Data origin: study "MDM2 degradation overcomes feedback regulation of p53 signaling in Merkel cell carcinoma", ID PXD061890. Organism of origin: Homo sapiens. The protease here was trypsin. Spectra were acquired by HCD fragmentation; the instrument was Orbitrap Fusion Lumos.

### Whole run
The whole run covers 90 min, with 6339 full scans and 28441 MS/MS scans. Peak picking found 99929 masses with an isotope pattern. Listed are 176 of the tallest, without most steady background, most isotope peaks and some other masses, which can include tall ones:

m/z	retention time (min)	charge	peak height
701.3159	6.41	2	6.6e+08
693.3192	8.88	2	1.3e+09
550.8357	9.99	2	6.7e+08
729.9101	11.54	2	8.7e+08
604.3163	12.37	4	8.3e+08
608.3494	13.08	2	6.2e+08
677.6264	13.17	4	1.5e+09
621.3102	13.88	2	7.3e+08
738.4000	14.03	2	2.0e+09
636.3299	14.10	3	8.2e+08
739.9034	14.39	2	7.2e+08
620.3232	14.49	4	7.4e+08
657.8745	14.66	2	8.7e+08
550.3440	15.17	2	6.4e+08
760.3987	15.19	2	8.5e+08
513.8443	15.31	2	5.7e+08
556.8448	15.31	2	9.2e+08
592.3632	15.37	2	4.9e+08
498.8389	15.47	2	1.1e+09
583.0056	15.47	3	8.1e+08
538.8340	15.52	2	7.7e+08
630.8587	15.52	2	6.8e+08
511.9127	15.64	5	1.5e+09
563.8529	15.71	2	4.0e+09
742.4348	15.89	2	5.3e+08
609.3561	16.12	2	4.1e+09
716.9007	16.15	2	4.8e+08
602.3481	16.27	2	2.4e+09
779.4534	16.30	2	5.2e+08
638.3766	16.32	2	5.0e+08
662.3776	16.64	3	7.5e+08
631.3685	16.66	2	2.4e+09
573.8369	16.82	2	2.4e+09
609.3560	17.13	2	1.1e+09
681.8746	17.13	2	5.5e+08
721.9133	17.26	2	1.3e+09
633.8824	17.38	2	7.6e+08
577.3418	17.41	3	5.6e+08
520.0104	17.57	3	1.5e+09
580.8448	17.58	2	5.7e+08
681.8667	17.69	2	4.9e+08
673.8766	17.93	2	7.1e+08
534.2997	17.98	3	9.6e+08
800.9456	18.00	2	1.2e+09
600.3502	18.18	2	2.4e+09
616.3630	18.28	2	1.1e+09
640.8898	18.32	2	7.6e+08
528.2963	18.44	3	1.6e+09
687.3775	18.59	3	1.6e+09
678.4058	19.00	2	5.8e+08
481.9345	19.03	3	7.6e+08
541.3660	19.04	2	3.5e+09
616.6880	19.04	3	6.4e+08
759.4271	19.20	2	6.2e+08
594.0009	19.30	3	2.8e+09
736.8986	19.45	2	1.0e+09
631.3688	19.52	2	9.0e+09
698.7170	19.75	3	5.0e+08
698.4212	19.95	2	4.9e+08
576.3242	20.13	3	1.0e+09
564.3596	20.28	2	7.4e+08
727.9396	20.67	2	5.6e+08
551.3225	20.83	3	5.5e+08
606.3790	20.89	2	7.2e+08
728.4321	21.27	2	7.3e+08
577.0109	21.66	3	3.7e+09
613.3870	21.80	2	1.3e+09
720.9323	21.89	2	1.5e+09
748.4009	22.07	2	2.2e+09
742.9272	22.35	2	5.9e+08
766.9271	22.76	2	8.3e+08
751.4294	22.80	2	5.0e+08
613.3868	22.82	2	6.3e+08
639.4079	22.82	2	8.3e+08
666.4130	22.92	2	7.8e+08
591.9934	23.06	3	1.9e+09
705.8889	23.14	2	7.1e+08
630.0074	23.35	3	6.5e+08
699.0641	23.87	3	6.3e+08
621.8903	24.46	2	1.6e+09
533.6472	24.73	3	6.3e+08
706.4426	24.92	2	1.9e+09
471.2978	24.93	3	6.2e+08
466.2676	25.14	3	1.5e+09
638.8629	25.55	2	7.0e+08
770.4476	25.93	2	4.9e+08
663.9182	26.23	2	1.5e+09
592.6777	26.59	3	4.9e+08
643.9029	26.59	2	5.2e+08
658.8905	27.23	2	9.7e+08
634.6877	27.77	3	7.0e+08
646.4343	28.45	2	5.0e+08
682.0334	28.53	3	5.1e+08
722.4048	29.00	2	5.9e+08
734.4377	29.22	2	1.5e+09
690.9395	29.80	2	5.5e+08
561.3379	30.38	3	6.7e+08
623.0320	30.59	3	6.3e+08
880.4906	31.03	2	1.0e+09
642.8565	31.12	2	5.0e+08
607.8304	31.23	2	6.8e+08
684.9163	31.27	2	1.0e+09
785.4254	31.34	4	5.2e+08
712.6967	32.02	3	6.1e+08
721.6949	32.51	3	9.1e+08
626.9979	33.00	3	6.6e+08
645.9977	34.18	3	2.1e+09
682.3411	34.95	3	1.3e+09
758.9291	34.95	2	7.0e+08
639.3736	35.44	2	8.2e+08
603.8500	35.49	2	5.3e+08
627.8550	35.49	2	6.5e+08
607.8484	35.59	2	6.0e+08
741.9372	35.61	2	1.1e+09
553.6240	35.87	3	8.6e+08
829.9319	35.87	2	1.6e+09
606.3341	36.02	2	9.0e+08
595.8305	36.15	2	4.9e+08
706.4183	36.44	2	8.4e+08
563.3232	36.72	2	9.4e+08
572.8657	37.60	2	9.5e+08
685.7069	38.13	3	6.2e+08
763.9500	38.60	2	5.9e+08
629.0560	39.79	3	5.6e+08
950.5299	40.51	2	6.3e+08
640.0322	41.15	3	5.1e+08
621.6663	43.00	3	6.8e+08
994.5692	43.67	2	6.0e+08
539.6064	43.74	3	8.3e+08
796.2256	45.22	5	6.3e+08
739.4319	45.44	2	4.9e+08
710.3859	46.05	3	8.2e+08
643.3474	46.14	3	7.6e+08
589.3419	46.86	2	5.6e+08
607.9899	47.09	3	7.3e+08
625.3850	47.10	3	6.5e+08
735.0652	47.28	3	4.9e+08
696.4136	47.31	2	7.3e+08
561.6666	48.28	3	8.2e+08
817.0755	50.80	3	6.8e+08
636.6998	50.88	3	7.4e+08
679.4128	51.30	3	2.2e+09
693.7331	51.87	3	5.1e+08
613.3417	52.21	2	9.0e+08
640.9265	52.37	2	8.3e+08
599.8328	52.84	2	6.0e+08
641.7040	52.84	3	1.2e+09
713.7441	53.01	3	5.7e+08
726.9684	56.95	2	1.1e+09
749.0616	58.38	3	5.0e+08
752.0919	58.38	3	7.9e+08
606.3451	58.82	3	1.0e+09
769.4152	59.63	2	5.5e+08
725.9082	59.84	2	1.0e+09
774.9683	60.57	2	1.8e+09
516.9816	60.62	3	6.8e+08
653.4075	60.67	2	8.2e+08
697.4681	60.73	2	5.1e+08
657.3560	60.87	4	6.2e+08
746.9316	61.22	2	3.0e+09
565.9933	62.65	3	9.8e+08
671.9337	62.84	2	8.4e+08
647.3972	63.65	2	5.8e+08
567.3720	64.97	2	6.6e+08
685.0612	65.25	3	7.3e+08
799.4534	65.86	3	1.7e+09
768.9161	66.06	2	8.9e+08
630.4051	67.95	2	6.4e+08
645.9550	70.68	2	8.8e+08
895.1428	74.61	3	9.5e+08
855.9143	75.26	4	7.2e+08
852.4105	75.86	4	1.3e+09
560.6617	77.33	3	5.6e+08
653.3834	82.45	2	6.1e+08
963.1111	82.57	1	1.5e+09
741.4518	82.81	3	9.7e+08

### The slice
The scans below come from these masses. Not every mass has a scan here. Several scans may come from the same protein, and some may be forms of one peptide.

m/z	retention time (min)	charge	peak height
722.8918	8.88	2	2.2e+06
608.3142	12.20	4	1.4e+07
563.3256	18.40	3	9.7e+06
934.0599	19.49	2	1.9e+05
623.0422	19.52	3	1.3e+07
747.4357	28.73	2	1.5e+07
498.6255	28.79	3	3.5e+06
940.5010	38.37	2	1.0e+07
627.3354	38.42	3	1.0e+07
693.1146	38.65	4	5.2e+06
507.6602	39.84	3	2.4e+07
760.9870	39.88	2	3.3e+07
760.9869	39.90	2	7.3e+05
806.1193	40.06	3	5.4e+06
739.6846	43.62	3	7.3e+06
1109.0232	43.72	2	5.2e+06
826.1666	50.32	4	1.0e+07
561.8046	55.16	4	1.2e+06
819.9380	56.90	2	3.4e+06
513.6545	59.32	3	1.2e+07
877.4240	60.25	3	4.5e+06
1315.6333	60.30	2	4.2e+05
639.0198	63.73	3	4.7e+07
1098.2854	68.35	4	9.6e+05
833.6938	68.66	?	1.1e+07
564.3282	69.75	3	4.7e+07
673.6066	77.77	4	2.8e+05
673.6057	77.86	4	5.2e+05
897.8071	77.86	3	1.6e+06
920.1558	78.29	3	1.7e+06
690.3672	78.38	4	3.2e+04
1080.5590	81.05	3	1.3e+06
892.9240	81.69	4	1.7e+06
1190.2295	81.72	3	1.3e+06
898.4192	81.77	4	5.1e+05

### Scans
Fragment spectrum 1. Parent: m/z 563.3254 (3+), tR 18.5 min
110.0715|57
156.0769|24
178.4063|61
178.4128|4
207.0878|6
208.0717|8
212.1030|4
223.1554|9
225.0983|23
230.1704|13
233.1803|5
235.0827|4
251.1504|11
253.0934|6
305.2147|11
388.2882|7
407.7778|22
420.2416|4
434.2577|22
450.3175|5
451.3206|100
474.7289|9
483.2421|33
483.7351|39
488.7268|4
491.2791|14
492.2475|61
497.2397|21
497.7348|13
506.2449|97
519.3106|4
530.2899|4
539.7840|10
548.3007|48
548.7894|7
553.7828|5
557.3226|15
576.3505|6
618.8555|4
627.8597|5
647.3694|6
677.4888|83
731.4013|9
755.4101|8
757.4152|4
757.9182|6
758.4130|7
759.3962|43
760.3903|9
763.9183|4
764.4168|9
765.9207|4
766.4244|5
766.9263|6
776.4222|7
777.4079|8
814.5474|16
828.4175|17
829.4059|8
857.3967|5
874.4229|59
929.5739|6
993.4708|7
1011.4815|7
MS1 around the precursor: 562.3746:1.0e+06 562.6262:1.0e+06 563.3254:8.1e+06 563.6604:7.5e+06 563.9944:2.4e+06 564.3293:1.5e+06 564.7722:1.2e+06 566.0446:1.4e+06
Identified fragments: y1 at 451.3206 | y3 at 677.4888 | y4 at 814.5474 | y4^2 at 407.7778 | y5 at 929.5739 | y9^2 at 627.8597 | b1 at 434.2577 | b2 at 491.2791 | b3 at 548.3007 | b5 at 759.3962 | b6 at 874.4229 | b7 at 1011.4815 | b7^2 at 506.2449 | b3-H2O at 530.2899 | b6-NH3 at 857.3967 | b7-H2O at 993.4708 | b7-H2O^2 at 497.2397 | b7-NH3^2 at 497.7348 | b8-H2O^2 at 553.7828 | a5 at 731.4013 | p-H2O^3 at 557.3226 | int PN at 212.1030 | int HL-CO at 223.1554 | int N(+0.98)H-CO at 225.0983 | int HL at 251.1504 | int N(+0.98)H at 253.0934 | imm(H) at 110.0715 | cleaved tag at 305.2147
Ranked matches:
1. (+304.21)-EGGPNN(+0.98)HLLK(+304.21), probability 90%
2. (+304.21)-EGGPN(+0.98)NHLLK(+304.21), probability 5%

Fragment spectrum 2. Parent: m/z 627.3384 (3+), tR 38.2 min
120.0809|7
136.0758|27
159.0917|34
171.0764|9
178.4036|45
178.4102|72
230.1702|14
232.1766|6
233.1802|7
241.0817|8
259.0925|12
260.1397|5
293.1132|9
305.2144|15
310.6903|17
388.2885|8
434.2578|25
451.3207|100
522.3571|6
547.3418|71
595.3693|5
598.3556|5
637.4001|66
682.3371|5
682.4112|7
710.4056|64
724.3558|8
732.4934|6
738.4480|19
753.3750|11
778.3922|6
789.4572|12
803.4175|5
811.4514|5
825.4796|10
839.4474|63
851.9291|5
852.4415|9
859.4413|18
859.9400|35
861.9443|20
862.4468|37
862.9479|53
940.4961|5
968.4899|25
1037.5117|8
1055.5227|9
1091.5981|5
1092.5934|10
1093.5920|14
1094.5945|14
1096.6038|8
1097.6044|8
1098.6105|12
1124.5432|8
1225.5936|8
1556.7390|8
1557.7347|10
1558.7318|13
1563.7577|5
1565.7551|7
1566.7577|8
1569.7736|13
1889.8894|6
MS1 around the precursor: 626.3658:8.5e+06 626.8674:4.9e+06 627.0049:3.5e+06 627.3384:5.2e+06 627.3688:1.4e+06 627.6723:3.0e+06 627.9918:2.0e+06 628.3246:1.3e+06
Identified fragments: y1 at 451.3207 | y2 at 637.4001 | y3 at 738.4480 | y4 at 825.4796 | b1 at 434.2578 | b2 at 547.3418 | b3 at 710.4056 | b4 at 839.4474 | b5 at 968.4899 | b6 at 1055.5227 | y2-NH3^2 at 310.6903 | b6-H2O at 1037.5117 | b7-H2O at 1124.5432 | b8-H2O at 1225.5936 | a3 at 682.4112 | a4 at 811.4514 | p^2 at 940.4961 | int EE-H2O at 241.0817 | int EE at 259.0925 | int YE at 293.1132 | imm(Y) at 136.0758 | imm(W) at 159.0917 | cleaved tag at 305.2144
Ranked matches:
1. (+304.21)-EIYEESSTWK(+304.21), probability 99%

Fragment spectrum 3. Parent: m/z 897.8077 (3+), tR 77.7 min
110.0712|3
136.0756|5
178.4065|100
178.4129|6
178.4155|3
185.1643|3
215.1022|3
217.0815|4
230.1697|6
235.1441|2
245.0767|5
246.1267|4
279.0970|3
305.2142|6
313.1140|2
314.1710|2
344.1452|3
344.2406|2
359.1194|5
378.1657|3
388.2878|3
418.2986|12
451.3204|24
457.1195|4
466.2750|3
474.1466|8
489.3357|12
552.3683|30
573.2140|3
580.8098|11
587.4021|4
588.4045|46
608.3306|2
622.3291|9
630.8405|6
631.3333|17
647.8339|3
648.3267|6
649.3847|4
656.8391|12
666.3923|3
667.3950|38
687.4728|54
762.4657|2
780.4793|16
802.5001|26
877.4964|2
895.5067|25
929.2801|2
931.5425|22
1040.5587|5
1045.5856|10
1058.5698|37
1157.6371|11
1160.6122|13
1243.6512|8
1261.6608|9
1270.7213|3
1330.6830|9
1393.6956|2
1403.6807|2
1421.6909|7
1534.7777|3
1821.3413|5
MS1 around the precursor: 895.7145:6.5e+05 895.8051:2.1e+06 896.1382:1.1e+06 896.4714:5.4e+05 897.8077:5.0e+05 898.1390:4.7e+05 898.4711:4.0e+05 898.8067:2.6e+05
Identified fragments: y1 at 451.3204 | y2 at 552.3683 | y3 at 667.3950 | y4 at 780.4793 | y5 at 895.5067 | y6 at 1058.5698 | y7 at 1157.6371 | y8 at 1270.7213 | b1 at 418.2986 | b2 at 489.3357 | b3 at 588.4045 | b4 at 687.4728 | b5 at 802.5001 | b6 at 931.5425 | b7 at 1045.5856 | b8 at 1160.6122 | b9 at 1261.6608 | b10 at 1421.6909 | b11 at 1534.7777 | y3-H2O at 649.3847 | y4-H2O at 762.4657 | y5-H2O at 877.4964 | y6-H2O at 1040.5587 | b9-H2O at 1243.6512 | b10-H2O at 1403.6807 | a10 at 1393.6956 | int VD at 215.1022 | int DT at 217.0815 | int DE at 245.0767 | int YD at 279.0970 | int VVD at 314.1710 | int VDE at 344.1452 | int DEN at 359.1194 | int VYD at 378.1657 | int DEND at 474.1466 | imm(Y) at 136.0756 | cleaved tag at 305.2142
Ranked matches:
1. (+304.21)-LAVVDENDTC(+57.02)LVYDIDTK(+304.21), probability 99%

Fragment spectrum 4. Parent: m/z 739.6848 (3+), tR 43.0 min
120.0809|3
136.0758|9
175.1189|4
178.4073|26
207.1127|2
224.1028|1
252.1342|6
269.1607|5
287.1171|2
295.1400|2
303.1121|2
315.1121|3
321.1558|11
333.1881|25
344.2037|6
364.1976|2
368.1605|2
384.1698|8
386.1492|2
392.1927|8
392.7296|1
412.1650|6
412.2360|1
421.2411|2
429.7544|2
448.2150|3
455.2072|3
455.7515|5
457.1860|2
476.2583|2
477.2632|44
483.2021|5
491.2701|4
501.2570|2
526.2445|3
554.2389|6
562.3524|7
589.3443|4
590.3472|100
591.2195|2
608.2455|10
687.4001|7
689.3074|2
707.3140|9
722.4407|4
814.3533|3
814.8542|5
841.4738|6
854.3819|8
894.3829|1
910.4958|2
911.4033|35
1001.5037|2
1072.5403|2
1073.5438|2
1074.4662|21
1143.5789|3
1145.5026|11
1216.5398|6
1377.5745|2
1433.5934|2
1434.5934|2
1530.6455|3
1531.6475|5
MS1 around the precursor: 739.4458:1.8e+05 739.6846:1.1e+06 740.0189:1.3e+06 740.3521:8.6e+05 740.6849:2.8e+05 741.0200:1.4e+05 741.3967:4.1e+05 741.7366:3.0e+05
Identified fragments: y1 at 175.1189 | y3 at 333.1881 | y4 at 448.2150 | y5 at 608.2455 | y6 at 707.3140 | y7 at 854.3819 | y8 at 911.4033 | y9 at 1074.4662 | y10 at 1145.5026 | y11 at 1216.5398 | y13 at 1433.5934 | y14 at 1530.6455 | y15^2 at 814.3533 | b2 at 477.2632 | b3 at 590.3472 | b4 at 687.4001 | b6 at 841.4738 | b7 at 1001.5037 | b8 at 1072.5403 | b9 at 1143.5789 | y5-NH3 at 591.2195 | y6-H2O at 689.3074 | y8-NH3 at 894.3829 | a3 at 562.3524 | int PPG at 252.1342 | int C(+57.02)AA at 303.1121 | int PGC(+57.02) at 315.1121 | int YGF at 368.1605 | int PGC(+57.02)A at 386.1492 | int PPGC(+57.02) at 412.1650 | int PGC(+57.02)AA at 457.1860 | int PPGC(+57.02)A at 483.2021 | int PPGC(+57.02)AA at 554.2389 | imm(F) at 120.0809 | imm(Y) at 136.0758 | y15^2+i at 814.8542 | b8+i at 1073.5438 | y13+i at 1434.5934 | y14+i at 1531.6475
Ranked matches:
1. (+304.21)-GDIPPGC(+57.02)AAYGFVC(+57.02)DGTR, probability 99%

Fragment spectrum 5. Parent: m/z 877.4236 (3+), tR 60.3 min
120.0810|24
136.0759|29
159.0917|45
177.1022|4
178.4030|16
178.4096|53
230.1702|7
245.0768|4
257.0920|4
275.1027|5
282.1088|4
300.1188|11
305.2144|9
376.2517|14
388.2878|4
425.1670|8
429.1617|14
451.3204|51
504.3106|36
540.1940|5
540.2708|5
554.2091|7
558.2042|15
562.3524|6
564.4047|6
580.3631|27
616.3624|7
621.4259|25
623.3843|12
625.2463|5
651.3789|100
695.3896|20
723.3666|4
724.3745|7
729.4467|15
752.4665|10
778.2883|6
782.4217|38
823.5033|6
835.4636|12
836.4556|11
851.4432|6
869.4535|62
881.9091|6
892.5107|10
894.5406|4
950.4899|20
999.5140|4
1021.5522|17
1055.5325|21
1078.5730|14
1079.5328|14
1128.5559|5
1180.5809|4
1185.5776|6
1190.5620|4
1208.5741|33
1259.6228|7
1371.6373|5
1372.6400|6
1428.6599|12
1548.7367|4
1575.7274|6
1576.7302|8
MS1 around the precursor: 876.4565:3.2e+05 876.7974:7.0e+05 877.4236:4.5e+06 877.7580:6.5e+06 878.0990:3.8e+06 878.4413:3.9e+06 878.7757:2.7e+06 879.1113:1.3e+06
Identified fragments: y1 at 451.3204 | y2 at 580.3631 | y3 at 695.3896 | y4 at 782.4217 | y5 at 869.4535 | y6 at 1055.5325 | y8 at 1259.6228 | b1 at 376.2517 | b2 at 504.3106 | b3 at 651.3789 | b5 at 835.4636 | b6 at 950.4899 | b7 at 1079.5328 | b8 at 1208.5741 | b9 at 1371.6373 | b10 at 1428.6599 | b11 at 1575.7274 | y2-H2O at 562.3524 | y5-H2O at 851.4432 | y7-NH3 at 1185.5776 | b8-H2O at 1190.5620 | a3 at 623.3843 | a8 at 1180.5809 | int DE at 245.0768 | int PSD-H2O at 282.1088 | int PSD at 300.1188 | int PSDE at 429.1617 | int PSDEE at 558.2042 | imm(F) at 120.0810 | imm(Y) at 136.0759 | imm(W) at 159.0917 | cleaved tag at 305.2144 | b9+i at 1372.6400 | b11+i at 1576.7302
Ranked matches:
1. (+304.21)-AQFPSDEEYGFWSSDEK(+304.21), probability 99%

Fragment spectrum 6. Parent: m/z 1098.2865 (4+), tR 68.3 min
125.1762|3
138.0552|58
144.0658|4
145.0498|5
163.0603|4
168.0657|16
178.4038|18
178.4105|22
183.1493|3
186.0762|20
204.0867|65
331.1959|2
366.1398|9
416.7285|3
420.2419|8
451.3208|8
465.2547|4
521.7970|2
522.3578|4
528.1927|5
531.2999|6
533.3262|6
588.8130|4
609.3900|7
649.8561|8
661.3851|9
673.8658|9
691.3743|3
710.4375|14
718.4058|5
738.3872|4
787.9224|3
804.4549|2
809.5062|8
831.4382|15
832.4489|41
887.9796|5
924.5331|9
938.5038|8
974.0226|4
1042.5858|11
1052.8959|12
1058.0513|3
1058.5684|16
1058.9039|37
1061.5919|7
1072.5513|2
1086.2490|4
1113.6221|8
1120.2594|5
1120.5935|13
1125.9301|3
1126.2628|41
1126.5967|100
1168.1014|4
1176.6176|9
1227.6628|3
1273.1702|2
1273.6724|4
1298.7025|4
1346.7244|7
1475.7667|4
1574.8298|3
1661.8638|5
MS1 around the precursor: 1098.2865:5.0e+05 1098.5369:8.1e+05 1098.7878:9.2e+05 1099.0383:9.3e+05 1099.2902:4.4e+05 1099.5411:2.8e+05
Identified fragments: y1 at 451.3208 | y2 at 522.3578 | y3 at 609.3900 | y4 at 710.4375 | y5 at 809.5062 | y6 at 924.5331 | y7 at 1061.5919 | y7^2 at 531.2999 | y8 at 1176.6176 | y8^2 at 588.8130 | y10 at 1346.7244 | y10^2 at 673.8658 | y11 at 1475.7667 | y11^2 at 738.3872 | y12 at 1574.8298 | y12^2 at 787.9224 | y13 at 1661.8638 | y13^2 at 831.4382 | y14^2 at 887.9796 | y15^2 at 938.5038 | y16^2 at 974.0226 | b1 at 420.2419 | b2 at 533.3262 | b3 at 661.3851 | b4 at 718.4058 | b5 at 832.4489 | b7 at 1042.5858 | b8 at 1113.6221 | b9 at 1227.6628 | b10 at 1298.7025 | y18-NH3^2 at 1058.0513 | a5 at 804.4549 | ox HexNAc fragment at 138.0552 | ox HexNAc fragment at 144.0658 | ox HexNAc-2H2O at 168.0657 | ox HexNAc-H2O at 186.0762 | ox HexNAc at 204.0867 | ox HexHexNAc at 366.1398 | ox Hex2HexNAc at 528.1927 | Y0^3 at 1058.5684 | Y1^3 at 1126.2628 | Y0^3+i at 1058.9039 | Y1^3+i at 1126.5967
Ranked matches:
1. (+304.21)-DLQGNPIAN(+1216.42)ATISVEGIDHDVTSAK(+304.21), probability 90%

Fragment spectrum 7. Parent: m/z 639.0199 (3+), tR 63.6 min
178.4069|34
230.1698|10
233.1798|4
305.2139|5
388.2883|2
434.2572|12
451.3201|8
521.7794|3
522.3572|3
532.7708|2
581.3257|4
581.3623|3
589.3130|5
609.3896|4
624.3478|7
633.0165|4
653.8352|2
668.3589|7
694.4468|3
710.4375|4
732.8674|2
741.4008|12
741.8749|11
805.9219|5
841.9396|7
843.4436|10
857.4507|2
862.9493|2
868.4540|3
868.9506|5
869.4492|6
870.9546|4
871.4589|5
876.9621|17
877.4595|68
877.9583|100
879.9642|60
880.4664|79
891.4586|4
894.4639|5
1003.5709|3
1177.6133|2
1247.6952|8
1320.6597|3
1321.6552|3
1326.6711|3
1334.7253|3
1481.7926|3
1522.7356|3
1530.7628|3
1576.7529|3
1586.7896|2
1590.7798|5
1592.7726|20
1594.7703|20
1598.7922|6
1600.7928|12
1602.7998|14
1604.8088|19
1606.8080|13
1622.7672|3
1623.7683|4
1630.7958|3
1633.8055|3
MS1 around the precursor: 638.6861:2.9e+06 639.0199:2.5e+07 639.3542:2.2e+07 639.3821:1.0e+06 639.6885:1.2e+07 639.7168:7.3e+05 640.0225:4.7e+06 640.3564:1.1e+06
Identified fragments: no ion series assigned
Ranked matches: not identified

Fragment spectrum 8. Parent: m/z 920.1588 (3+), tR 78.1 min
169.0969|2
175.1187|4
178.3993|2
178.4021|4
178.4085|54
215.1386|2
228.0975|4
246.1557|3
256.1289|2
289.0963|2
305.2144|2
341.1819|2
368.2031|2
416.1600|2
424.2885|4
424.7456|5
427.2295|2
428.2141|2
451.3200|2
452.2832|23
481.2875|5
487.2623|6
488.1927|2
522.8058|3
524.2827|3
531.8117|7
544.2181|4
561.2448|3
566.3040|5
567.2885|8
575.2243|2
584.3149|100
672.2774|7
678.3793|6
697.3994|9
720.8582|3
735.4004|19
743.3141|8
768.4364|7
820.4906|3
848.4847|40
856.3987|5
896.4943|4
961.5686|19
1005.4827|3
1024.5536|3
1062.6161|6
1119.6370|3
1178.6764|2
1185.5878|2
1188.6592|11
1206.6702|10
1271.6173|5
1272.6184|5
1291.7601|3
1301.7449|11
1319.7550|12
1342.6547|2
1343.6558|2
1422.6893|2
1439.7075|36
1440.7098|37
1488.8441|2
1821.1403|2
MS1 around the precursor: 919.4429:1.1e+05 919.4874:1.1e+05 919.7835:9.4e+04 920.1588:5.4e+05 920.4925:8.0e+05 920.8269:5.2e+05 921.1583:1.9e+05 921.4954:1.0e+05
Identified fragments: y1 at 175.1187 | y2 at 246.1557 | y5 at 487.2623 | y6 at 584.3149 | y7 at 697.3994 | y8 at 768.4364 | y9 at 896.4943 | y10 at 1024.5536 | y12 at 1271.6173 | y13 at 1342.6547 | y14 at 1439.7075 | b1 at 452.2832 | b3 at 678.3793 | b4 at 735.4004 | b5 at 848.4847 | b6 at 961.5686 | b7 at 1062.6161 | b8 at 1119.6370 | b9 at 1206.6702 | b10 at 1319.7550 | y6-H2O at 566.3040 | y6-NH3 at 567.2885 | y14-NH3 at 1422.6893 | b9-H2O at 1188.6592 | b10-H2O at 1301.7449 | a1 at 424.2885 | a5 at 820.4906 | a9 at 1178.6764 | a10 at 1291.7601 | int PA at 169.0969 | int IT at 215.1386 | int PAS at 256.1289 | int C(+57.02)Q at 289.0963 | int PASC(+57.02) at 416.1600 | int C(+57.02)QQA at 488.1927 | int PASC(+57.02)Q at 544.2181 | int PASC(+57.02)QQ at 672.2774 | cleaved tag at 305.2144 | y12+i at 1272.6184 | y13+i at 1343.6558 | y14+i at 1440.7098
Ranked matches:
1. (+304.21)-FPEGLITGSLPASC(+57.02)QQALPPGSAR, probability 99%

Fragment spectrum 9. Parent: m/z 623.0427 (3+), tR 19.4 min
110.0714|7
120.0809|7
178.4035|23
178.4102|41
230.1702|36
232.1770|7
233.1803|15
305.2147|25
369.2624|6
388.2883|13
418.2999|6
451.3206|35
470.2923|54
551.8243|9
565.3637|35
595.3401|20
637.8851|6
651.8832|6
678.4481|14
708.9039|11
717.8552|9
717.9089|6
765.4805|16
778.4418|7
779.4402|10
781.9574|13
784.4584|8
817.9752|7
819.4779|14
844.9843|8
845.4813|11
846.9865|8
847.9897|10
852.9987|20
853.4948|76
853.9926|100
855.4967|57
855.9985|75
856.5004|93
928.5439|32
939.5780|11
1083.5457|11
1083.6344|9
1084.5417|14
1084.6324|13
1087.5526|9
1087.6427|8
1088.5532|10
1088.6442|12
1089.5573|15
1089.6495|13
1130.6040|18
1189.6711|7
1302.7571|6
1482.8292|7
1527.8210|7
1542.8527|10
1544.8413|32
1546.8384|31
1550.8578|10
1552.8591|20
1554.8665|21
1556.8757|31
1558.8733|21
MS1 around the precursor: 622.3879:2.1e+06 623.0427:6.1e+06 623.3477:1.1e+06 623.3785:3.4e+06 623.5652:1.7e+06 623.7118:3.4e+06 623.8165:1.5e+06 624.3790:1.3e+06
Identified fragments: y1 at 451.3206 | y2 at 565.3637 | y3 at 678.4481 | y4 at 765.4805 | y5 at 928.5439 | y7 at 1130.6040 | b1^2 at 369.2624 | b3 at 939.5780 | b3^2 at 470.2923 | b4^2 at 551.8243 | b5 at 1189.6711 | b5^2 at 595.3401 | b6 at 1302.7571 | b6^2 at 651.8832 | b7^2 at 708.9039 | b4-H2O at 1084.6324 | cleaved tag at 305.2147
Ranked matches:
1. (+304.21)-K(+304.21)SDYSLNK(+304.21), probability 99%

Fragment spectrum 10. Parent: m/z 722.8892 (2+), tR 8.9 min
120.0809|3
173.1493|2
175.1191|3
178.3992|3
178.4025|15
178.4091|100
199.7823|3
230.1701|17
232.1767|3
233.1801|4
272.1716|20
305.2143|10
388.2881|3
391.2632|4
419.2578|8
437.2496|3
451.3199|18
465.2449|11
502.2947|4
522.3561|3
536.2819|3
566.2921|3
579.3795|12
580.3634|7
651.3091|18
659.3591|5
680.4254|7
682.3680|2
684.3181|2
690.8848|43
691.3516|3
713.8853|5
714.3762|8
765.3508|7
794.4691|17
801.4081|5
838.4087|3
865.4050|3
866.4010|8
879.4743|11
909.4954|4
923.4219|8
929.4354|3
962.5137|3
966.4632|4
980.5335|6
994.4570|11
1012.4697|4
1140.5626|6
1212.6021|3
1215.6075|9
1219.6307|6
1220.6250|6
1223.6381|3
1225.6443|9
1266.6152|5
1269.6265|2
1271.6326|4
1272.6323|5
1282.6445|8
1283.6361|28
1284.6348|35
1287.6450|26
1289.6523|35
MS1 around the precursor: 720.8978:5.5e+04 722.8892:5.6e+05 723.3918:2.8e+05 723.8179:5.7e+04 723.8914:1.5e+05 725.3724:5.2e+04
Identified fragments: y1 at 451.3199 | y2 at 522.3561 | y3 at 579.3795 | y4 at 680.4254 | y5 at 794.4691 | y6 at 909.4954 | y7 at 980.5335 | b1 at 465.2449 | b2 at 536.2819 | b3 at 651.3091 | b4 at 765.3508 | b5 at 866.4010 | b6 at 923.4219 | b7 at 994.4570 | y7-H2O at 962.5137 | a1 at 437.2496 | a5 at 838.4087 | a7 at 966.4632 | p-H2O^2 at 713.8853 | p-NH3^2 at 714.3762 | cleaved tag at 305.2143
Ranked matches:
1. (+304.21)-C(+57.02)ADNTGAK(+304.21), probability 99%

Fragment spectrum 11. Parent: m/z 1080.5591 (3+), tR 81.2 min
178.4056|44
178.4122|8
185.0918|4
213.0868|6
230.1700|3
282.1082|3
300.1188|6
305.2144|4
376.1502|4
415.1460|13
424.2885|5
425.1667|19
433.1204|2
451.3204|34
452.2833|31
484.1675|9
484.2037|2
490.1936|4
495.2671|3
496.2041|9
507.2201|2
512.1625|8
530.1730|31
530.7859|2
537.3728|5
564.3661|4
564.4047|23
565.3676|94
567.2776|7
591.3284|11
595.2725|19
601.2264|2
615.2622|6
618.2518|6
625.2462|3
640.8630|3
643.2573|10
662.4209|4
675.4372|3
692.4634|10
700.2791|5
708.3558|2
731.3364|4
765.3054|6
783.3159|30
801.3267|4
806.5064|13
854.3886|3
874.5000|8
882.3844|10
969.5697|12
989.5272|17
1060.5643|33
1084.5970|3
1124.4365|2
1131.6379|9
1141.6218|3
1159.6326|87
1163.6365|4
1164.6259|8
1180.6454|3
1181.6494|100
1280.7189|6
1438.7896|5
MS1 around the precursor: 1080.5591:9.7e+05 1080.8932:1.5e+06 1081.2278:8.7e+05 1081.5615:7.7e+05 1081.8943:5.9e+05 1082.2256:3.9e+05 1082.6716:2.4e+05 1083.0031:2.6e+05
Identified fragments: y1 at 451.3204 | y2 at 564.4047 | y3 at 692.4634 | y4 at 806.5064 | y5 at 969.5697 | y6 at 1084.5970 | y7 at 1181.6494 | y7^2 at 591.3284 | y8 at 1280.7189 | y8^2 at 640.8630 | y10 at 1438.7896 | b1 at 452.2833 | b2 at 565.3676 | b3 at 662.4209 | b5 at 874.5000 | b6 at 989.5272 | b7 at 1060.5643 | b8 at 1159.6326 | y3-NH3 at 675.4372 | y7-H2O at 1163.6365 | y7-NH3 at 1164.6259 | b8-H2O at 1141.6218 | a1 at 424.2885 | a2 at 537.3728 | a8 at 1131.6379 | int PS at 185.0918 | int PD at 213.0868 | int PSD-H2O at 282.1082 | int PSD at 300.1188 | int PDY at 376.1502 | int PSDD at 415.1460 | int PPDD at 425.1667 | int SDDD at 433.1204 | int PDYN at 490.1936 | int PPDDA at 496.2041 | int PSDDD at 530.1730 | int PPDDAV at 595.2725 | int PDYNQ at 618.2518 | int PSDDDL at 643.2573 | int PDYNQL at 731.3364 | cleaved tag at 305.2144
Ranked matches:
1. (+304.21)-FLPPDDAVPSDDDLGTVPDYNQLK(+304.21), probability 99%

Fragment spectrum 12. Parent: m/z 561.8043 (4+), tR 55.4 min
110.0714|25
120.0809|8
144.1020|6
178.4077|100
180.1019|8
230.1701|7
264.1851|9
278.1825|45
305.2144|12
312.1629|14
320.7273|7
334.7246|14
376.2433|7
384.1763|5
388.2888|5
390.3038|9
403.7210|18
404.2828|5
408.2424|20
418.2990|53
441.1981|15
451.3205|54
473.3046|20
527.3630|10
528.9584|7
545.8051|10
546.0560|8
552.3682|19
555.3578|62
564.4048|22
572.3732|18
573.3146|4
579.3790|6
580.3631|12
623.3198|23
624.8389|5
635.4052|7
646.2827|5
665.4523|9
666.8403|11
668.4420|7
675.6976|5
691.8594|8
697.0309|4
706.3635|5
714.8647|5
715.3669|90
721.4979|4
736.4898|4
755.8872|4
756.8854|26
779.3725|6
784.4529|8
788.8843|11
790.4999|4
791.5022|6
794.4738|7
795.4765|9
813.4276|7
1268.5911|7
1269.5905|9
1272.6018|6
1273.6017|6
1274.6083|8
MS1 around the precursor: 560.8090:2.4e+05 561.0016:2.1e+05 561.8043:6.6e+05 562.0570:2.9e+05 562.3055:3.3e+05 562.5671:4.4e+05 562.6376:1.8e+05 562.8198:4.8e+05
Identified fragments: y1 at 451.3205 | y2 at 580.3631 | y4 at 784.4529 | y8^2 at 623.3198 | y9^2 at 666.8403 | y10^2 at 715.3669 | y11^2 at 788.8843 | b1 at 418.2990 | b2 at 555.3578 | b2^2 at 278.1825 | b3 at 668.4420 | b3^2 at 334.7246 | b4^2 at 408.2424 | y10-H2O^2 at 706.3635 | y11-CH4SO^2 at 756.8854 | a1 at 390.3038 | a2 at 527.3630 | p-CH4SO^4 at 545.8051 | int PSLNPD(+21.98) at 646.2827 | imm(H) at 110.0714 | imm(F) at 120.0809 | cleaved tag at 305.2144 | p-CH4SO^4+i at 546.0560
Ranked matches:
1. (+304.21)-IHIM(+15.99)PSLNPDGFEK(+304.21) plus a sodium ion in place of a proton (+21.982 Da), site not determined, probability 90%

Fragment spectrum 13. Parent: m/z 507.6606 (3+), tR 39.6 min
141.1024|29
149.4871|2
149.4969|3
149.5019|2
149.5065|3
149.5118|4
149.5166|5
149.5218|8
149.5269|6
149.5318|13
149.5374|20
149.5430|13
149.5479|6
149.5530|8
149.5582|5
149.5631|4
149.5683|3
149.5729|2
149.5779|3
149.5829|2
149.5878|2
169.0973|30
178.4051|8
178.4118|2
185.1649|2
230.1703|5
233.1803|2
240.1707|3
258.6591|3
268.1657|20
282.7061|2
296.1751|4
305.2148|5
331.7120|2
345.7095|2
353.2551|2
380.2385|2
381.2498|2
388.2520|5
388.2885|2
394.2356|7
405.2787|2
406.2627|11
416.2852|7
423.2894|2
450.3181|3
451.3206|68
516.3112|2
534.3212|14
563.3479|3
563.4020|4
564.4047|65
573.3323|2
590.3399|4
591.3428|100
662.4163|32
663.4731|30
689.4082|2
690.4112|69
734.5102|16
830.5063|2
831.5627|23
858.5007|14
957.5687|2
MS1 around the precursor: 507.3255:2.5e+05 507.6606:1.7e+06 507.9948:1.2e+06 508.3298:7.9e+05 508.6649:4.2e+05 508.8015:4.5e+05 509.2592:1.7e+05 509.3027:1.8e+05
Identified fragments: y1 at 451.3206 | y2 at 564.4047 | y2^2 at 282.7061 | y3 at 663.4731 | y4 at 734.5102 | y5 at 831.5627 | y5^2 at 416.2852 | b1 at 406.2627 | b2 at 534.3212 | b3 at 591.3428 | b4 at 690.4112 | b6 at 858.5007 | b7 at 957.5687 | b2-H2O at 516.3112 | b3-H2O at 573.3323 | a3 at 563.3479 | a4 at 662.4163 | a6 at 830.5063 | int PA-CO at 141.1024 | int PA at 169.0973 | int VPA at 268.1657 | int PAVL at 381.2498 | cleaved tag at 305.2148
Ranked matches:
1. (+304.21)-TQGVPAVLK(+304.21), probability 99%

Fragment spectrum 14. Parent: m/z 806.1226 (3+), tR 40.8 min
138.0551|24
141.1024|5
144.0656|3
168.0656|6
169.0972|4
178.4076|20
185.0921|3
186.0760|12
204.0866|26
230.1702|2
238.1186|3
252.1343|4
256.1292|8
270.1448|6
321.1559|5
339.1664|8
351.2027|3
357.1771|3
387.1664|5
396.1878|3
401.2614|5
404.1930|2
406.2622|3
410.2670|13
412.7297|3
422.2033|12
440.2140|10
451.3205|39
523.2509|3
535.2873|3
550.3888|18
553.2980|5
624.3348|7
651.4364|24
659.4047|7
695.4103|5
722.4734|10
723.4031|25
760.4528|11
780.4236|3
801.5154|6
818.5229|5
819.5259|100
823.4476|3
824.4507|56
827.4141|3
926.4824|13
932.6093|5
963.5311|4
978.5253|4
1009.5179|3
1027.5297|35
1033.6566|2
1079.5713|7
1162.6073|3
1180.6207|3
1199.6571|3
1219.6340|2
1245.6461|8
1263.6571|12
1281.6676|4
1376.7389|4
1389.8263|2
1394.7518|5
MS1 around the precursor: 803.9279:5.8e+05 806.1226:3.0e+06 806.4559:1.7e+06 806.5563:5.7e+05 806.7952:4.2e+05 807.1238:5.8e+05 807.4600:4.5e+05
Identified fragments: no ion series assigned
Ranked matches: no reliable match

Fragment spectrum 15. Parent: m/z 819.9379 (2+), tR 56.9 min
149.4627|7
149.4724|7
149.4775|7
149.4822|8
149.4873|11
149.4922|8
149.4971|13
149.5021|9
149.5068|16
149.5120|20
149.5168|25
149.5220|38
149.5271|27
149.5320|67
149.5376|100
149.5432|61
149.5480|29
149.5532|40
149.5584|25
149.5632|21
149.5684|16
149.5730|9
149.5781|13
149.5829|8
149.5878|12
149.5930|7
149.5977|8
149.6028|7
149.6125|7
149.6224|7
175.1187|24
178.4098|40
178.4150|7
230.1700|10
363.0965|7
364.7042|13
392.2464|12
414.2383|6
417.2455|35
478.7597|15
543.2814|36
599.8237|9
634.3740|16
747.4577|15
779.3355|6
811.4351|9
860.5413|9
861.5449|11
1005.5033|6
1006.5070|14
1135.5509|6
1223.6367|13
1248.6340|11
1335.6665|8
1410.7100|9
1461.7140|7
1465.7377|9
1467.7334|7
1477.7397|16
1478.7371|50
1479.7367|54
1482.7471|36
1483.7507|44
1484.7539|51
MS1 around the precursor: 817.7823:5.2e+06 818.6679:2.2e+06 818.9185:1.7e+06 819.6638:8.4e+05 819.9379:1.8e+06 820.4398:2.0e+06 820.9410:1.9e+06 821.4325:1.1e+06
Identified fragments: y1 at 175.1187 | y3 at 417.2455 | y6 at 779.3355 | y8 at 1005.5033 | b1 at 392.2464 | b3 at 634.3740 | b4 at 747.4577 | b5 at 860.5413
Ranked matches:
1. (+304.21)-SLELISC(+57.02)DLER, probability 90%

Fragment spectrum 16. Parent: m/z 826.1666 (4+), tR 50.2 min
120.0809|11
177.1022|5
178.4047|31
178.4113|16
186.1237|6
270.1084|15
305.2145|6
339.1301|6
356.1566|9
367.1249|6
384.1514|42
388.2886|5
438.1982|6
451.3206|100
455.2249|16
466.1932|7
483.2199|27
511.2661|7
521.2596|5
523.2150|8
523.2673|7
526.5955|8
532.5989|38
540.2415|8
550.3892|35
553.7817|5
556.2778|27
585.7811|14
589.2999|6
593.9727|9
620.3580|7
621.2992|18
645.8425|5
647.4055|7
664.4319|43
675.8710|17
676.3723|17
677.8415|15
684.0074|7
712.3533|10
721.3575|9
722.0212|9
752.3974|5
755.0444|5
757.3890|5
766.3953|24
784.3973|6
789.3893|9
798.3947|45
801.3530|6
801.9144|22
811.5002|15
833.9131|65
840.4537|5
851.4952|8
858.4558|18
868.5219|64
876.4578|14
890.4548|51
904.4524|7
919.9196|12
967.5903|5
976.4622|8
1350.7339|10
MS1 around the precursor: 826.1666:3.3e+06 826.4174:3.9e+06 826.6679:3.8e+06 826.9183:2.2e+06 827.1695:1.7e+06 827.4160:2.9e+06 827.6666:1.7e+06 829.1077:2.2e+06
Identified fragments: y1 at 451.3206 | b6 at 801.3530 | imm(F) at 120.0809 | cleaved tag at 305.2145
Ranked matches:
1. YDDFIFVLDIISRLM(+15.99)QVGEEFC(+57.02)GSK(+304.21), probability 60%
2. (+304.21)-LM(+15.99)YEHNLQRTAC(+57.02)NMTYGSFGGVK(+304.21), probability 15%

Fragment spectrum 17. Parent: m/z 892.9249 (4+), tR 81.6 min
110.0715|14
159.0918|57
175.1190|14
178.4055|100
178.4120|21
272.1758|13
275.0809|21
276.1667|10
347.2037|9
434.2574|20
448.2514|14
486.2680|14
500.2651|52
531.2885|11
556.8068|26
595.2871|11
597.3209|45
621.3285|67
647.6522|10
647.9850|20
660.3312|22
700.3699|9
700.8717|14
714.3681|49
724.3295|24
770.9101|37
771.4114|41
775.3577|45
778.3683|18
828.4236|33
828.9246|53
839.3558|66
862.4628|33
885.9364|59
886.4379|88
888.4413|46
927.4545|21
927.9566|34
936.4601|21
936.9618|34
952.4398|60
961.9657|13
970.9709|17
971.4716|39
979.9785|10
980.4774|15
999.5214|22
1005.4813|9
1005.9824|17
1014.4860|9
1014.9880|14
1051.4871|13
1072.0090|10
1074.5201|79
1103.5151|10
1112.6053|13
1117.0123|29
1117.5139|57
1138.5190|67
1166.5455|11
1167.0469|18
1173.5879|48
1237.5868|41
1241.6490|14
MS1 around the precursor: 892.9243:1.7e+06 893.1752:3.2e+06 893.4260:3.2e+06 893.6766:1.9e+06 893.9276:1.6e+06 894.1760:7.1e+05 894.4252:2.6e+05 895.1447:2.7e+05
Identified fragments: y1 at 175.1190 | y2 at 276.1667 | y3 at 347.2037 | y4 at 448.2514 | y5 at 595.2871 | y6 at 724.3295 | y7 at 839.3558 | y8 at 952.4398 | y9 at 1138.5190 | y10 at 1237.5868 | b1 at 434.2574 | b2 at 597.3209 | b5 at 862.4628 | b6 at 999.5214 | b6^2 at 500.2651 | b7 at 1112.6053 | b7^2 at 556.8068 | b8 at 1241.6490 | b8^2 at 621.3285 | b9^2 at 714.3681 | b10^2 at 770.9101 | b11^2 at 828.4236 | b12^2 at 885.9364 | b13^2 at 936.4601 | b14^2 at 979.9785 | b16^2 at 1117.0123 | b17^2 at 1166.5455 | y5-CH4SO at 531.2885 | y6-CH4SO at 660.3312 | y7-CH4SO at 775.3577 | y8-CH4SO at 888.4413 | y9-CH4SO at 1074.5201 | y10-CH4SO at 1173.5879 | b13-H2O^2 at 927.4545 | b14-H2O^2 at 970.9709 | int C(+57.02)N at 275.0809 | imm(H) at 110.0715 | imm(W) at 159.0918 | b10^2+i at 771.4114 | b11^2+i at 828.9246 | b12^2+i at 886.4379 | b13-H2O^2+i at 927.9566 | b13^2+i at 936.9618 | b14-H2O^2+i at 971.4716 | b14^2+i at 980.4774 | b16^2+i at 1117.5139 | b17^2+i at 1167.0469
Ranked matches:
1. (+304.21)-EYPPAHIEWLDDTSC(+57.02)NVVWLDEM(+15.99)TATR, probability 99%

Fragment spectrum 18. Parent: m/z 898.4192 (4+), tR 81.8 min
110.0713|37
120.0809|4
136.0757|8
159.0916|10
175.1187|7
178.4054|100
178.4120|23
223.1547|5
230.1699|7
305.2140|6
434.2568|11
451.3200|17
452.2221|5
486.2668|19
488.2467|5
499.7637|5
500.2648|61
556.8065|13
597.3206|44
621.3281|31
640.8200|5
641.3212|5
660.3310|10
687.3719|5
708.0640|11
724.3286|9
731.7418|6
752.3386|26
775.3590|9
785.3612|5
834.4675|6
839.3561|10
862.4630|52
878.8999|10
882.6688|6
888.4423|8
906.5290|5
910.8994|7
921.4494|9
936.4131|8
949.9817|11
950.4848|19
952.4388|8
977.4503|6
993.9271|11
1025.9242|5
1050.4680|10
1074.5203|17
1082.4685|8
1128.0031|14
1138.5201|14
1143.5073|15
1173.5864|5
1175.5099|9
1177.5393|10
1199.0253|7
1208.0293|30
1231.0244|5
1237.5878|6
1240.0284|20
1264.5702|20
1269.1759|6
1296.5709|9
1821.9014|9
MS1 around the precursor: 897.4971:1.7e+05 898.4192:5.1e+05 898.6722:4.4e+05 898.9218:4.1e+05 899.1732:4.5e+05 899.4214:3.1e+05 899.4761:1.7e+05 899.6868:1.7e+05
Compared with scan 17, the neutral mass is about 21.98 Da heavier. Shared peaks include scan 17's b7^2, b8^2, y1, y6, y7, y8, y9 and y10. Shifted by that mass, divided by the ion's charge: scan 17's b16^2 to 1128.0031, b17^2 to 1177.5393.
Identified fragments: y1 at 175.1187 | y6 at 724.3286 | y7 at 839.3561 | y8 at 952.4388 | y9 at 1138.5201 | y10 at 1237.5878 | y17^2 at 1025.9242 | y18^2 at 1082.4685 | y19^2 at 1175.5099 | y20^2 at 1240.0284 | y21^2 at 1296.5709 | b1 at 434.2568 | b2 at 597.3206 | b5 at 862.4630 | b6^2 at 500.2648 | b7^2 at 556.8065 | b8^2 at 621.3281 | b16^2 at 1128.0031 | b17^2 at 1177.5393 | y6-CH4SO at 660.3310 | y7-CH4SO at 775.3590 | y8-CH4SO at 888.4423 | y9-CH4SO at 1074.5203 | y10-CH4SO at 1173.5864 | y17-CH4SO^2 at 993.9271 | y18-CH4SO^2 at 1050.4680 | y19-CH4SO^2 at 1143.5073 | y20-CH4SO^2 at 1208.0293 | y20-H2O^2 at 1231.0244 | y21-CH4SO^2 at 1264.5702 | a5 at 834.4675 | imm(H) at 110.0713 | imm(Y) at 136.0757 | imm(W) at 159.0916 | cleaved tag at 305.2140
Ranked matches:
1. (+304.21)-EYPPAHIEWLDDTSC(+57.02)NVVWLDEM(+15.99)TATR with a sodium ion in place of a proton (+21.982 Da); the site is not settled, probability 90%

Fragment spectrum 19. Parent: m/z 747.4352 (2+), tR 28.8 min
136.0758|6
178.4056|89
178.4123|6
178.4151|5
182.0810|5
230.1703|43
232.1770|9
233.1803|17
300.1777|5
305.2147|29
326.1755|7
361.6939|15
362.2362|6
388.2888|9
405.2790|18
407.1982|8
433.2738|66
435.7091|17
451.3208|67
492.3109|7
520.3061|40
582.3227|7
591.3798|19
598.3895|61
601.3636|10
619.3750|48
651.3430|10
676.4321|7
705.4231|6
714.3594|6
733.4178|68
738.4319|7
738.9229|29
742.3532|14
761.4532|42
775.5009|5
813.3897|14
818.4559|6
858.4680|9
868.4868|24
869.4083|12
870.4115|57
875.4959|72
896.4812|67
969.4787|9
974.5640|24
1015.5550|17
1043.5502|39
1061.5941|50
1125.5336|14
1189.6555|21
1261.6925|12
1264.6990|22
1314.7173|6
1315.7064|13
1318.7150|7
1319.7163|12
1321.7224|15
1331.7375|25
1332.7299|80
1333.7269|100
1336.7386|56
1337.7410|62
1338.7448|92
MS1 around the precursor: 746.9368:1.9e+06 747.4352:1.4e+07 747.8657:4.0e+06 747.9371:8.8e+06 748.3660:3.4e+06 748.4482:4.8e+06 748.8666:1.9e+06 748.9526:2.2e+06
Identified fragments: y1 at 451.3208 | y2 at 598.3895 | y3 at 761.4532 | y4 at 875.4959 | y5 at 974.5640 | y6 at 1061.5941 | b1 at 433.2738 | b2 at 520.3061 | b3 at 619.3750 | b4 at 733.4178 | b5 at 896.4812 | b6 at 1043.5502 | y4-NH3 at 858.4680 | b3-H2O at 601.3636 | a1 at 405.2790 | a2 at 492.3109 | a3 at 591.3798 | a4 at 705.4231 | a5 at 868.4868 | a6 at 1015.5550 | p-H2O^2 at 738.4319 | p-NH3^2 at 738.9229 | imm(Y) at 136.0758 | cleaved tag at 305.2147
Ranked matches:
1. (+304.21)-QSVNYFK(+304.21), probability 99%

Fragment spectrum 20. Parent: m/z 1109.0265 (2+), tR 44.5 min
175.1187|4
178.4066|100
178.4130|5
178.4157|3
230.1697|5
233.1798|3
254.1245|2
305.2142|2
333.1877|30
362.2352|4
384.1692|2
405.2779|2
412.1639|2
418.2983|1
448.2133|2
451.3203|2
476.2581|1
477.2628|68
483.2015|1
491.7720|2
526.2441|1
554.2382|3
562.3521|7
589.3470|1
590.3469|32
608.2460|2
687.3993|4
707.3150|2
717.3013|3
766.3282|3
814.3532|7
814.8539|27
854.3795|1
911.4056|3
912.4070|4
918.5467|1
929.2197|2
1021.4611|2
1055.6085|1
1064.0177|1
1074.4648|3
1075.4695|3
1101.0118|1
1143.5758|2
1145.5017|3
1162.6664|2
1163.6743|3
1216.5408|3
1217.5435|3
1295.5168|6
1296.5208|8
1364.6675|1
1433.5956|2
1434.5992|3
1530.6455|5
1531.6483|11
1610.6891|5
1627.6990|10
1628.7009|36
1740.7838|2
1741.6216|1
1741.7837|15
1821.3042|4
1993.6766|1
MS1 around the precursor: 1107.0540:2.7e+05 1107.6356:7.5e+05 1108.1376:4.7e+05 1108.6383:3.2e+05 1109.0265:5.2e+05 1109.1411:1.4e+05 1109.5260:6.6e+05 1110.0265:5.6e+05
Same neutral mass as scan 4, in a different charge state, but 2 min later. The peaks in common include that scan's y7, y8, y9, y10, y11, y13, y14 and y15^2.
Identified fragments: y1 at 175.1187 | y3 at 333.1877 | y4 at 448.2133 | y5 at 608.2460 | y6 at 707.3150 | y7 at 854.3795 | y8 at 911.4056 | y9 at 1074.4648 | y10 at 1145.5017 | y11 at 1216.5408 | y13 at 1433.5956 | y13^2 at 717.3013 | y14 at 1530.6455 | y15 at 1627.6990 | y15^2 at 814.3532 | y16 at 1740.7838 | b1 at 362.2352 | b2 at 477.2628 | b3 at 590.3469 | b4 at 687.3993 | b9 at 1143.5758 | a3 at 562.3521 | int PPGC(+57.02) at 412.1639 | int PPGC(+57.02)A at 483.2015 | int PPGC(+57.02)AA at 554.2382 | cleaved tag at 305.2142 | y9+i at 1075.4695 | y11+i at 1217.5435 | y13+i at 1434.5992
Ranked matches:
1. (+304.21)-GDIPPGC(+57.02)AAYGFVC(+57.02)DGTR, probability 99%

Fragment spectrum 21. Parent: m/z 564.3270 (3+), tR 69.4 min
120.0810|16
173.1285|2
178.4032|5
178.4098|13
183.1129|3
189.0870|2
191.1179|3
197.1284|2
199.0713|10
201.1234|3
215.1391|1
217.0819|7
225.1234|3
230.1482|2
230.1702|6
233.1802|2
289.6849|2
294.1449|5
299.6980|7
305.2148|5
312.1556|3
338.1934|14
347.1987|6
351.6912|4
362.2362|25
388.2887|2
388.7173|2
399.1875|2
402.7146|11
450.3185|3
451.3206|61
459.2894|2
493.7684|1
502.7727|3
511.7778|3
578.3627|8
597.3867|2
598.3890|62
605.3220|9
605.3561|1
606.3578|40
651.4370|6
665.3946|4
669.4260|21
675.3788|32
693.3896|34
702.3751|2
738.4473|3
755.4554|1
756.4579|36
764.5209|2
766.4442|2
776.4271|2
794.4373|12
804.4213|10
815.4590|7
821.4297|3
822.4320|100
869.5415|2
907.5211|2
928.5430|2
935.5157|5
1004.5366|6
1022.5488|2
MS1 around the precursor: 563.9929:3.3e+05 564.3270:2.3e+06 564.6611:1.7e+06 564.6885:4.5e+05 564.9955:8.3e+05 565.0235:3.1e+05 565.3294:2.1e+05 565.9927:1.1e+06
Identified fragments: y1 at 451.3206 | y2 at 598.3890 | y2^2 at 299.6980 | y3 at 669.4260 | y4 at 756.4579 | y5 at 869.5415 | b1 at 362.2362 | b2 at 459.2894 | b3 at 606.3578 | b4 at 693.3896 | b5 at 822.4320 | b6 at 935.5157 | b7 at 1022.5488 | y4-H2O at 738.4473 | b4-H2O at 675.3788 | b5-H2O at 804.4213 | b7-H2O at 1004.5366 | a3 at 578.3627 | a4 at 665.3946 | a5 at 794.4373 | a6 at 907.5211 | int IS-CO at 173.1285 | int IS-H2O at 183.1129 | int SE-CO at 189.0870 | int SE-H2O at 199.0713 | int IS at 201.1234 | int SE at 217.0819 | imm(F) at 120.0810 | cleaved tag at 305.2148
Ranked matches:
1. (+304.21)-GPFSEISAFK(+304.21), probability 99%

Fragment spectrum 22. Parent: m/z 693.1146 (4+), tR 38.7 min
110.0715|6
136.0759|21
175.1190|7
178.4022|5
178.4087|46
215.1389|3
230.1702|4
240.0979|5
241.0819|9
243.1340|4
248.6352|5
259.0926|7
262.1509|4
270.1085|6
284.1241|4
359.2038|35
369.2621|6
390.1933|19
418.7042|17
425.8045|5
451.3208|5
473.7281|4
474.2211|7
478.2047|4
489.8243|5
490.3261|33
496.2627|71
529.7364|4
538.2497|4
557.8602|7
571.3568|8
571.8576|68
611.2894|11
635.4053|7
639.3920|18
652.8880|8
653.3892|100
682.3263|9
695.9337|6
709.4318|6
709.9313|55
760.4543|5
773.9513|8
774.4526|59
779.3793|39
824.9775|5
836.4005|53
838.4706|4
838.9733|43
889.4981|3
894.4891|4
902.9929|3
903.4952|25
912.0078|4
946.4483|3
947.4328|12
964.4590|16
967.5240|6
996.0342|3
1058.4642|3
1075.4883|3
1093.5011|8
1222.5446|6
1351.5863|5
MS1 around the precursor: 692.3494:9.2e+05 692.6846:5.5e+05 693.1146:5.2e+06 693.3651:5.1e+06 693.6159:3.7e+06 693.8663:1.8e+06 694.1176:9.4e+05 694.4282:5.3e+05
Identified fragments: y1 at 175.1190 | y2 at 262.1509 | y3 at 359.2038 | y4 at 496.2627 | y4^2 at 248.6352 | y5 at 611.2894 | y6 at 682.3263 | y7 at 779.3793 | y7^2 at 390.1933 | y8 at 836.4005 | y8^2 at 418.7042 | y9 at 964.4590 | y10 at 1093.5011 | y11 at 1222.5446 | y12 at 1351.5863 | b1^2 at 369.2621 | b2^2 at 425.8045 | b3^2 at 490.3261 | b4^2 at 571.8576 | b5^2 at 653.3892 | b6^2 at 709.9313 | b7^2 at 774.4526 | b8^2 at 838.9733 | b9^2 at 903.4952 | b10^2 at 967.5240 | b11^2 at 996.0342 | y9-H2O at 946.4483 | y9-NH3 at 947.4328 | y9-H2O^2 at 473.7281 | y9-NH3^2 at 474.2211 | y10-H2O at 1075.4883 | y10-H2O^2 at 538.2497 | b9-H2O^2 at 894.4891 | int IE-CO at 215.1389 | int EE-H2O at 241.0819 | int IE at 243.1340 | int EE at 259.0926 | int PAD at 284.1241 | imm(H) at 110.0715 | imm(Y) at 136.0759
Ranked matches:
1. (+304.21)-K(+304.21)IEYYLEEEQGPADHPSR, probability 99%

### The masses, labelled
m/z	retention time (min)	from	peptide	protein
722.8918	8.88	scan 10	(+304.21)-C(+57.02)ADNTGAK(+304.21)	RPL23
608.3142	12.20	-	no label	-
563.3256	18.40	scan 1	(+304.21)-EGGPNN(+0.98)HLLK(+304.21) (site uncertain)	CPE
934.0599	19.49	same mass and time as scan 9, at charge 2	(+304.21)-K(+304.21)SDYSLNK(+304.21)	VPS50
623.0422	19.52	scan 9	(+304.21)-K(+304.21)SDYSLNK(+304.21)	VPS50
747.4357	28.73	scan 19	(+304.21)-QSVNYFK(+304.21)	VPS50 (or a close relative)
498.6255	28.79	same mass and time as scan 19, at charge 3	(+304.21)-QSVNYFK(+304.21)	VPS50 (or a close relative)
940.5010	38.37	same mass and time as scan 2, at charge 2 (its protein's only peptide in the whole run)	(+304.21)-EIYEESSTWK(+304.21)	MOCS2 (rests on one peptide)
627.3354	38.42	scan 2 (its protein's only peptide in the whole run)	(+304.21)-EIYEESSTWK(+304.21)	MOCS2 (rests on one peptide)
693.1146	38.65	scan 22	(+304.21)-K(+304.21)IEYYLEEEQGPADHPSR	CEP41
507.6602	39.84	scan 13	(+304.21)-TQGVPAVLK(+304.21)	HCFC1
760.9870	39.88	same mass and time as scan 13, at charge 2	(+304.21)-TQGVPAVLK(+304.21)	HCFC1
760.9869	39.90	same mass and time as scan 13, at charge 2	(+304.21)-TQGVPAVLK(+304.21)	HCFC1
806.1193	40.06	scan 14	no label	-
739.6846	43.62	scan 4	(+304.21)-GDIPPGC(+57.02)AAYGFVC(+57.02)DGTR	HCFC1
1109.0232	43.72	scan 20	(+304.21)-GDIPPGC(+57.02)AAYGFVC(+57.02)DGTR	HCFC1
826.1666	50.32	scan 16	YDDFIFVLDIISRLM(+15.99)QVGEEFC(+57.02)GSK(+304.21) (uncertain)	VPS50, if the peptide is right
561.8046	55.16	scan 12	(+304.21)-IHIM(+15.99)PSLNPDGFEK(+304.21) and a sodium ion in place of a proton (+21.982 Da), position not fixed by the fragments	CPE
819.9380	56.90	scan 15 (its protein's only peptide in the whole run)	(+304.21)-SLELISC(+57.02)DLER	LRRC8B (rests on one peptide)
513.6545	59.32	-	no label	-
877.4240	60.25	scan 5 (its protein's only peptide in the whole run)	(+304.21)-AQFPSDEEYGFWSSDEK(+304.21)	IPO13 (rests on one peptide)
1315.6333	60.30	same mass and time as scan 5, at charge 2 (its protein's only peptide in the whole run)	(+304.21)-AQFPSDEEYGFWSSDEK(+304.21)	IPO13 (rests on one peptide)
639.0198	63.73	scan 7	no label	-
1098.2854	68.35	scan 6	(+304.21)-DLQGNPIAN(+1216.42)ATISVEGIDHDVTSAK(+304.21)	CPE
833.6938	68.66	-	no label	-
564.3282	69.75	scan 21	(+304.21)-GPFSEISAFK(+304.21)	HCFC1
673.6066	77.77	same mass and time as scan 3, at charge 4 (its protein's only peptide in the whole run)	(+304.21)-LAVVDENDTC(+57.02)LVYDIDTK(+304.21)	IFT122 (rests on one peptide)
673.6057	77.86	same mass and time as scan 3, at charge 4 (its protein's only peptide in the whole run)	(+304.21)-LAVVDENDTC(+57.02)LVYDIDTK(+304.21)	IFT122 (rests on one peptide)
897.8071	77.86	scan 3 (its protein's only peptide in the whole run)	(+304.21)-LAVVDENDTC(+57.02)LVYDIDTK(+304.21)	IFT122 (rests on one peptide)
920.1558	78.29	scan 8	(+304.21)-FPEGLITGSLPASC(+57.02)QQALPPGSAR	CEP41
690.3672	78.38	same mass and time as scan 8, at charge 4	(+304.21)-FPEGLITGSLPASC(+57.02)QQALPPGSAR	CEP41
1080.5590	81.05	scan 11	(+304.21)-FLPPDDAVPSDDDLGTVPDYNQLK(+304.21)	HCFC1
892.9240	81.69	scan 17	(+304.21)-EYPPAHIEWLDDTSC(+57.02)NVVWLDEM(+15.99)TATR	NCBP3
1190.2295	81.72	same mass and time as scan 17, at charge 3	(+304.21)-EYPPAHIEWLDDTSC(+57.02)NVVWLDEM(+15.99)TATR	NCBP3
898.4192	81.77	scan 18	(+304.21)-EYPPAHIEWLDDTSC(+57.02)NVVWLDEM(+15.99)TATR and a sodium ion in place of a proton (+21.982 Da), position not fixed by the fragments	NCBP3

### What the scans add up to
- Scans 1, 6 and 12: 3 peptides of Carboxypeptidase E (CPE, P16870). These scans cover residues 151-164, 204-213 and 382-406 of its 476 residues.
- Scans 4, 11, 13, 20 and 21: 4 peptides of Host cell factor 1 (HCFC1, P51610). These scans cover residues 76-93, 480-488, 1829-1852 and 1875-1884 of its 2035 residues.
- Scans 8 and 22: 2 peptides of Centrosomal protein of 41 kDa (CEP41, Q9BYV8). These scans cover residues 261-284 and 309-326 of its 373 residues.
- Scans 9 and 19: 2 peptides of Syndetin (VPS50, Q96JG6). These scans cover residues 444-450 and 594-601 of its 964 residues. 1 of the peptides could also come from a close relative. Scan 16 may belong here too.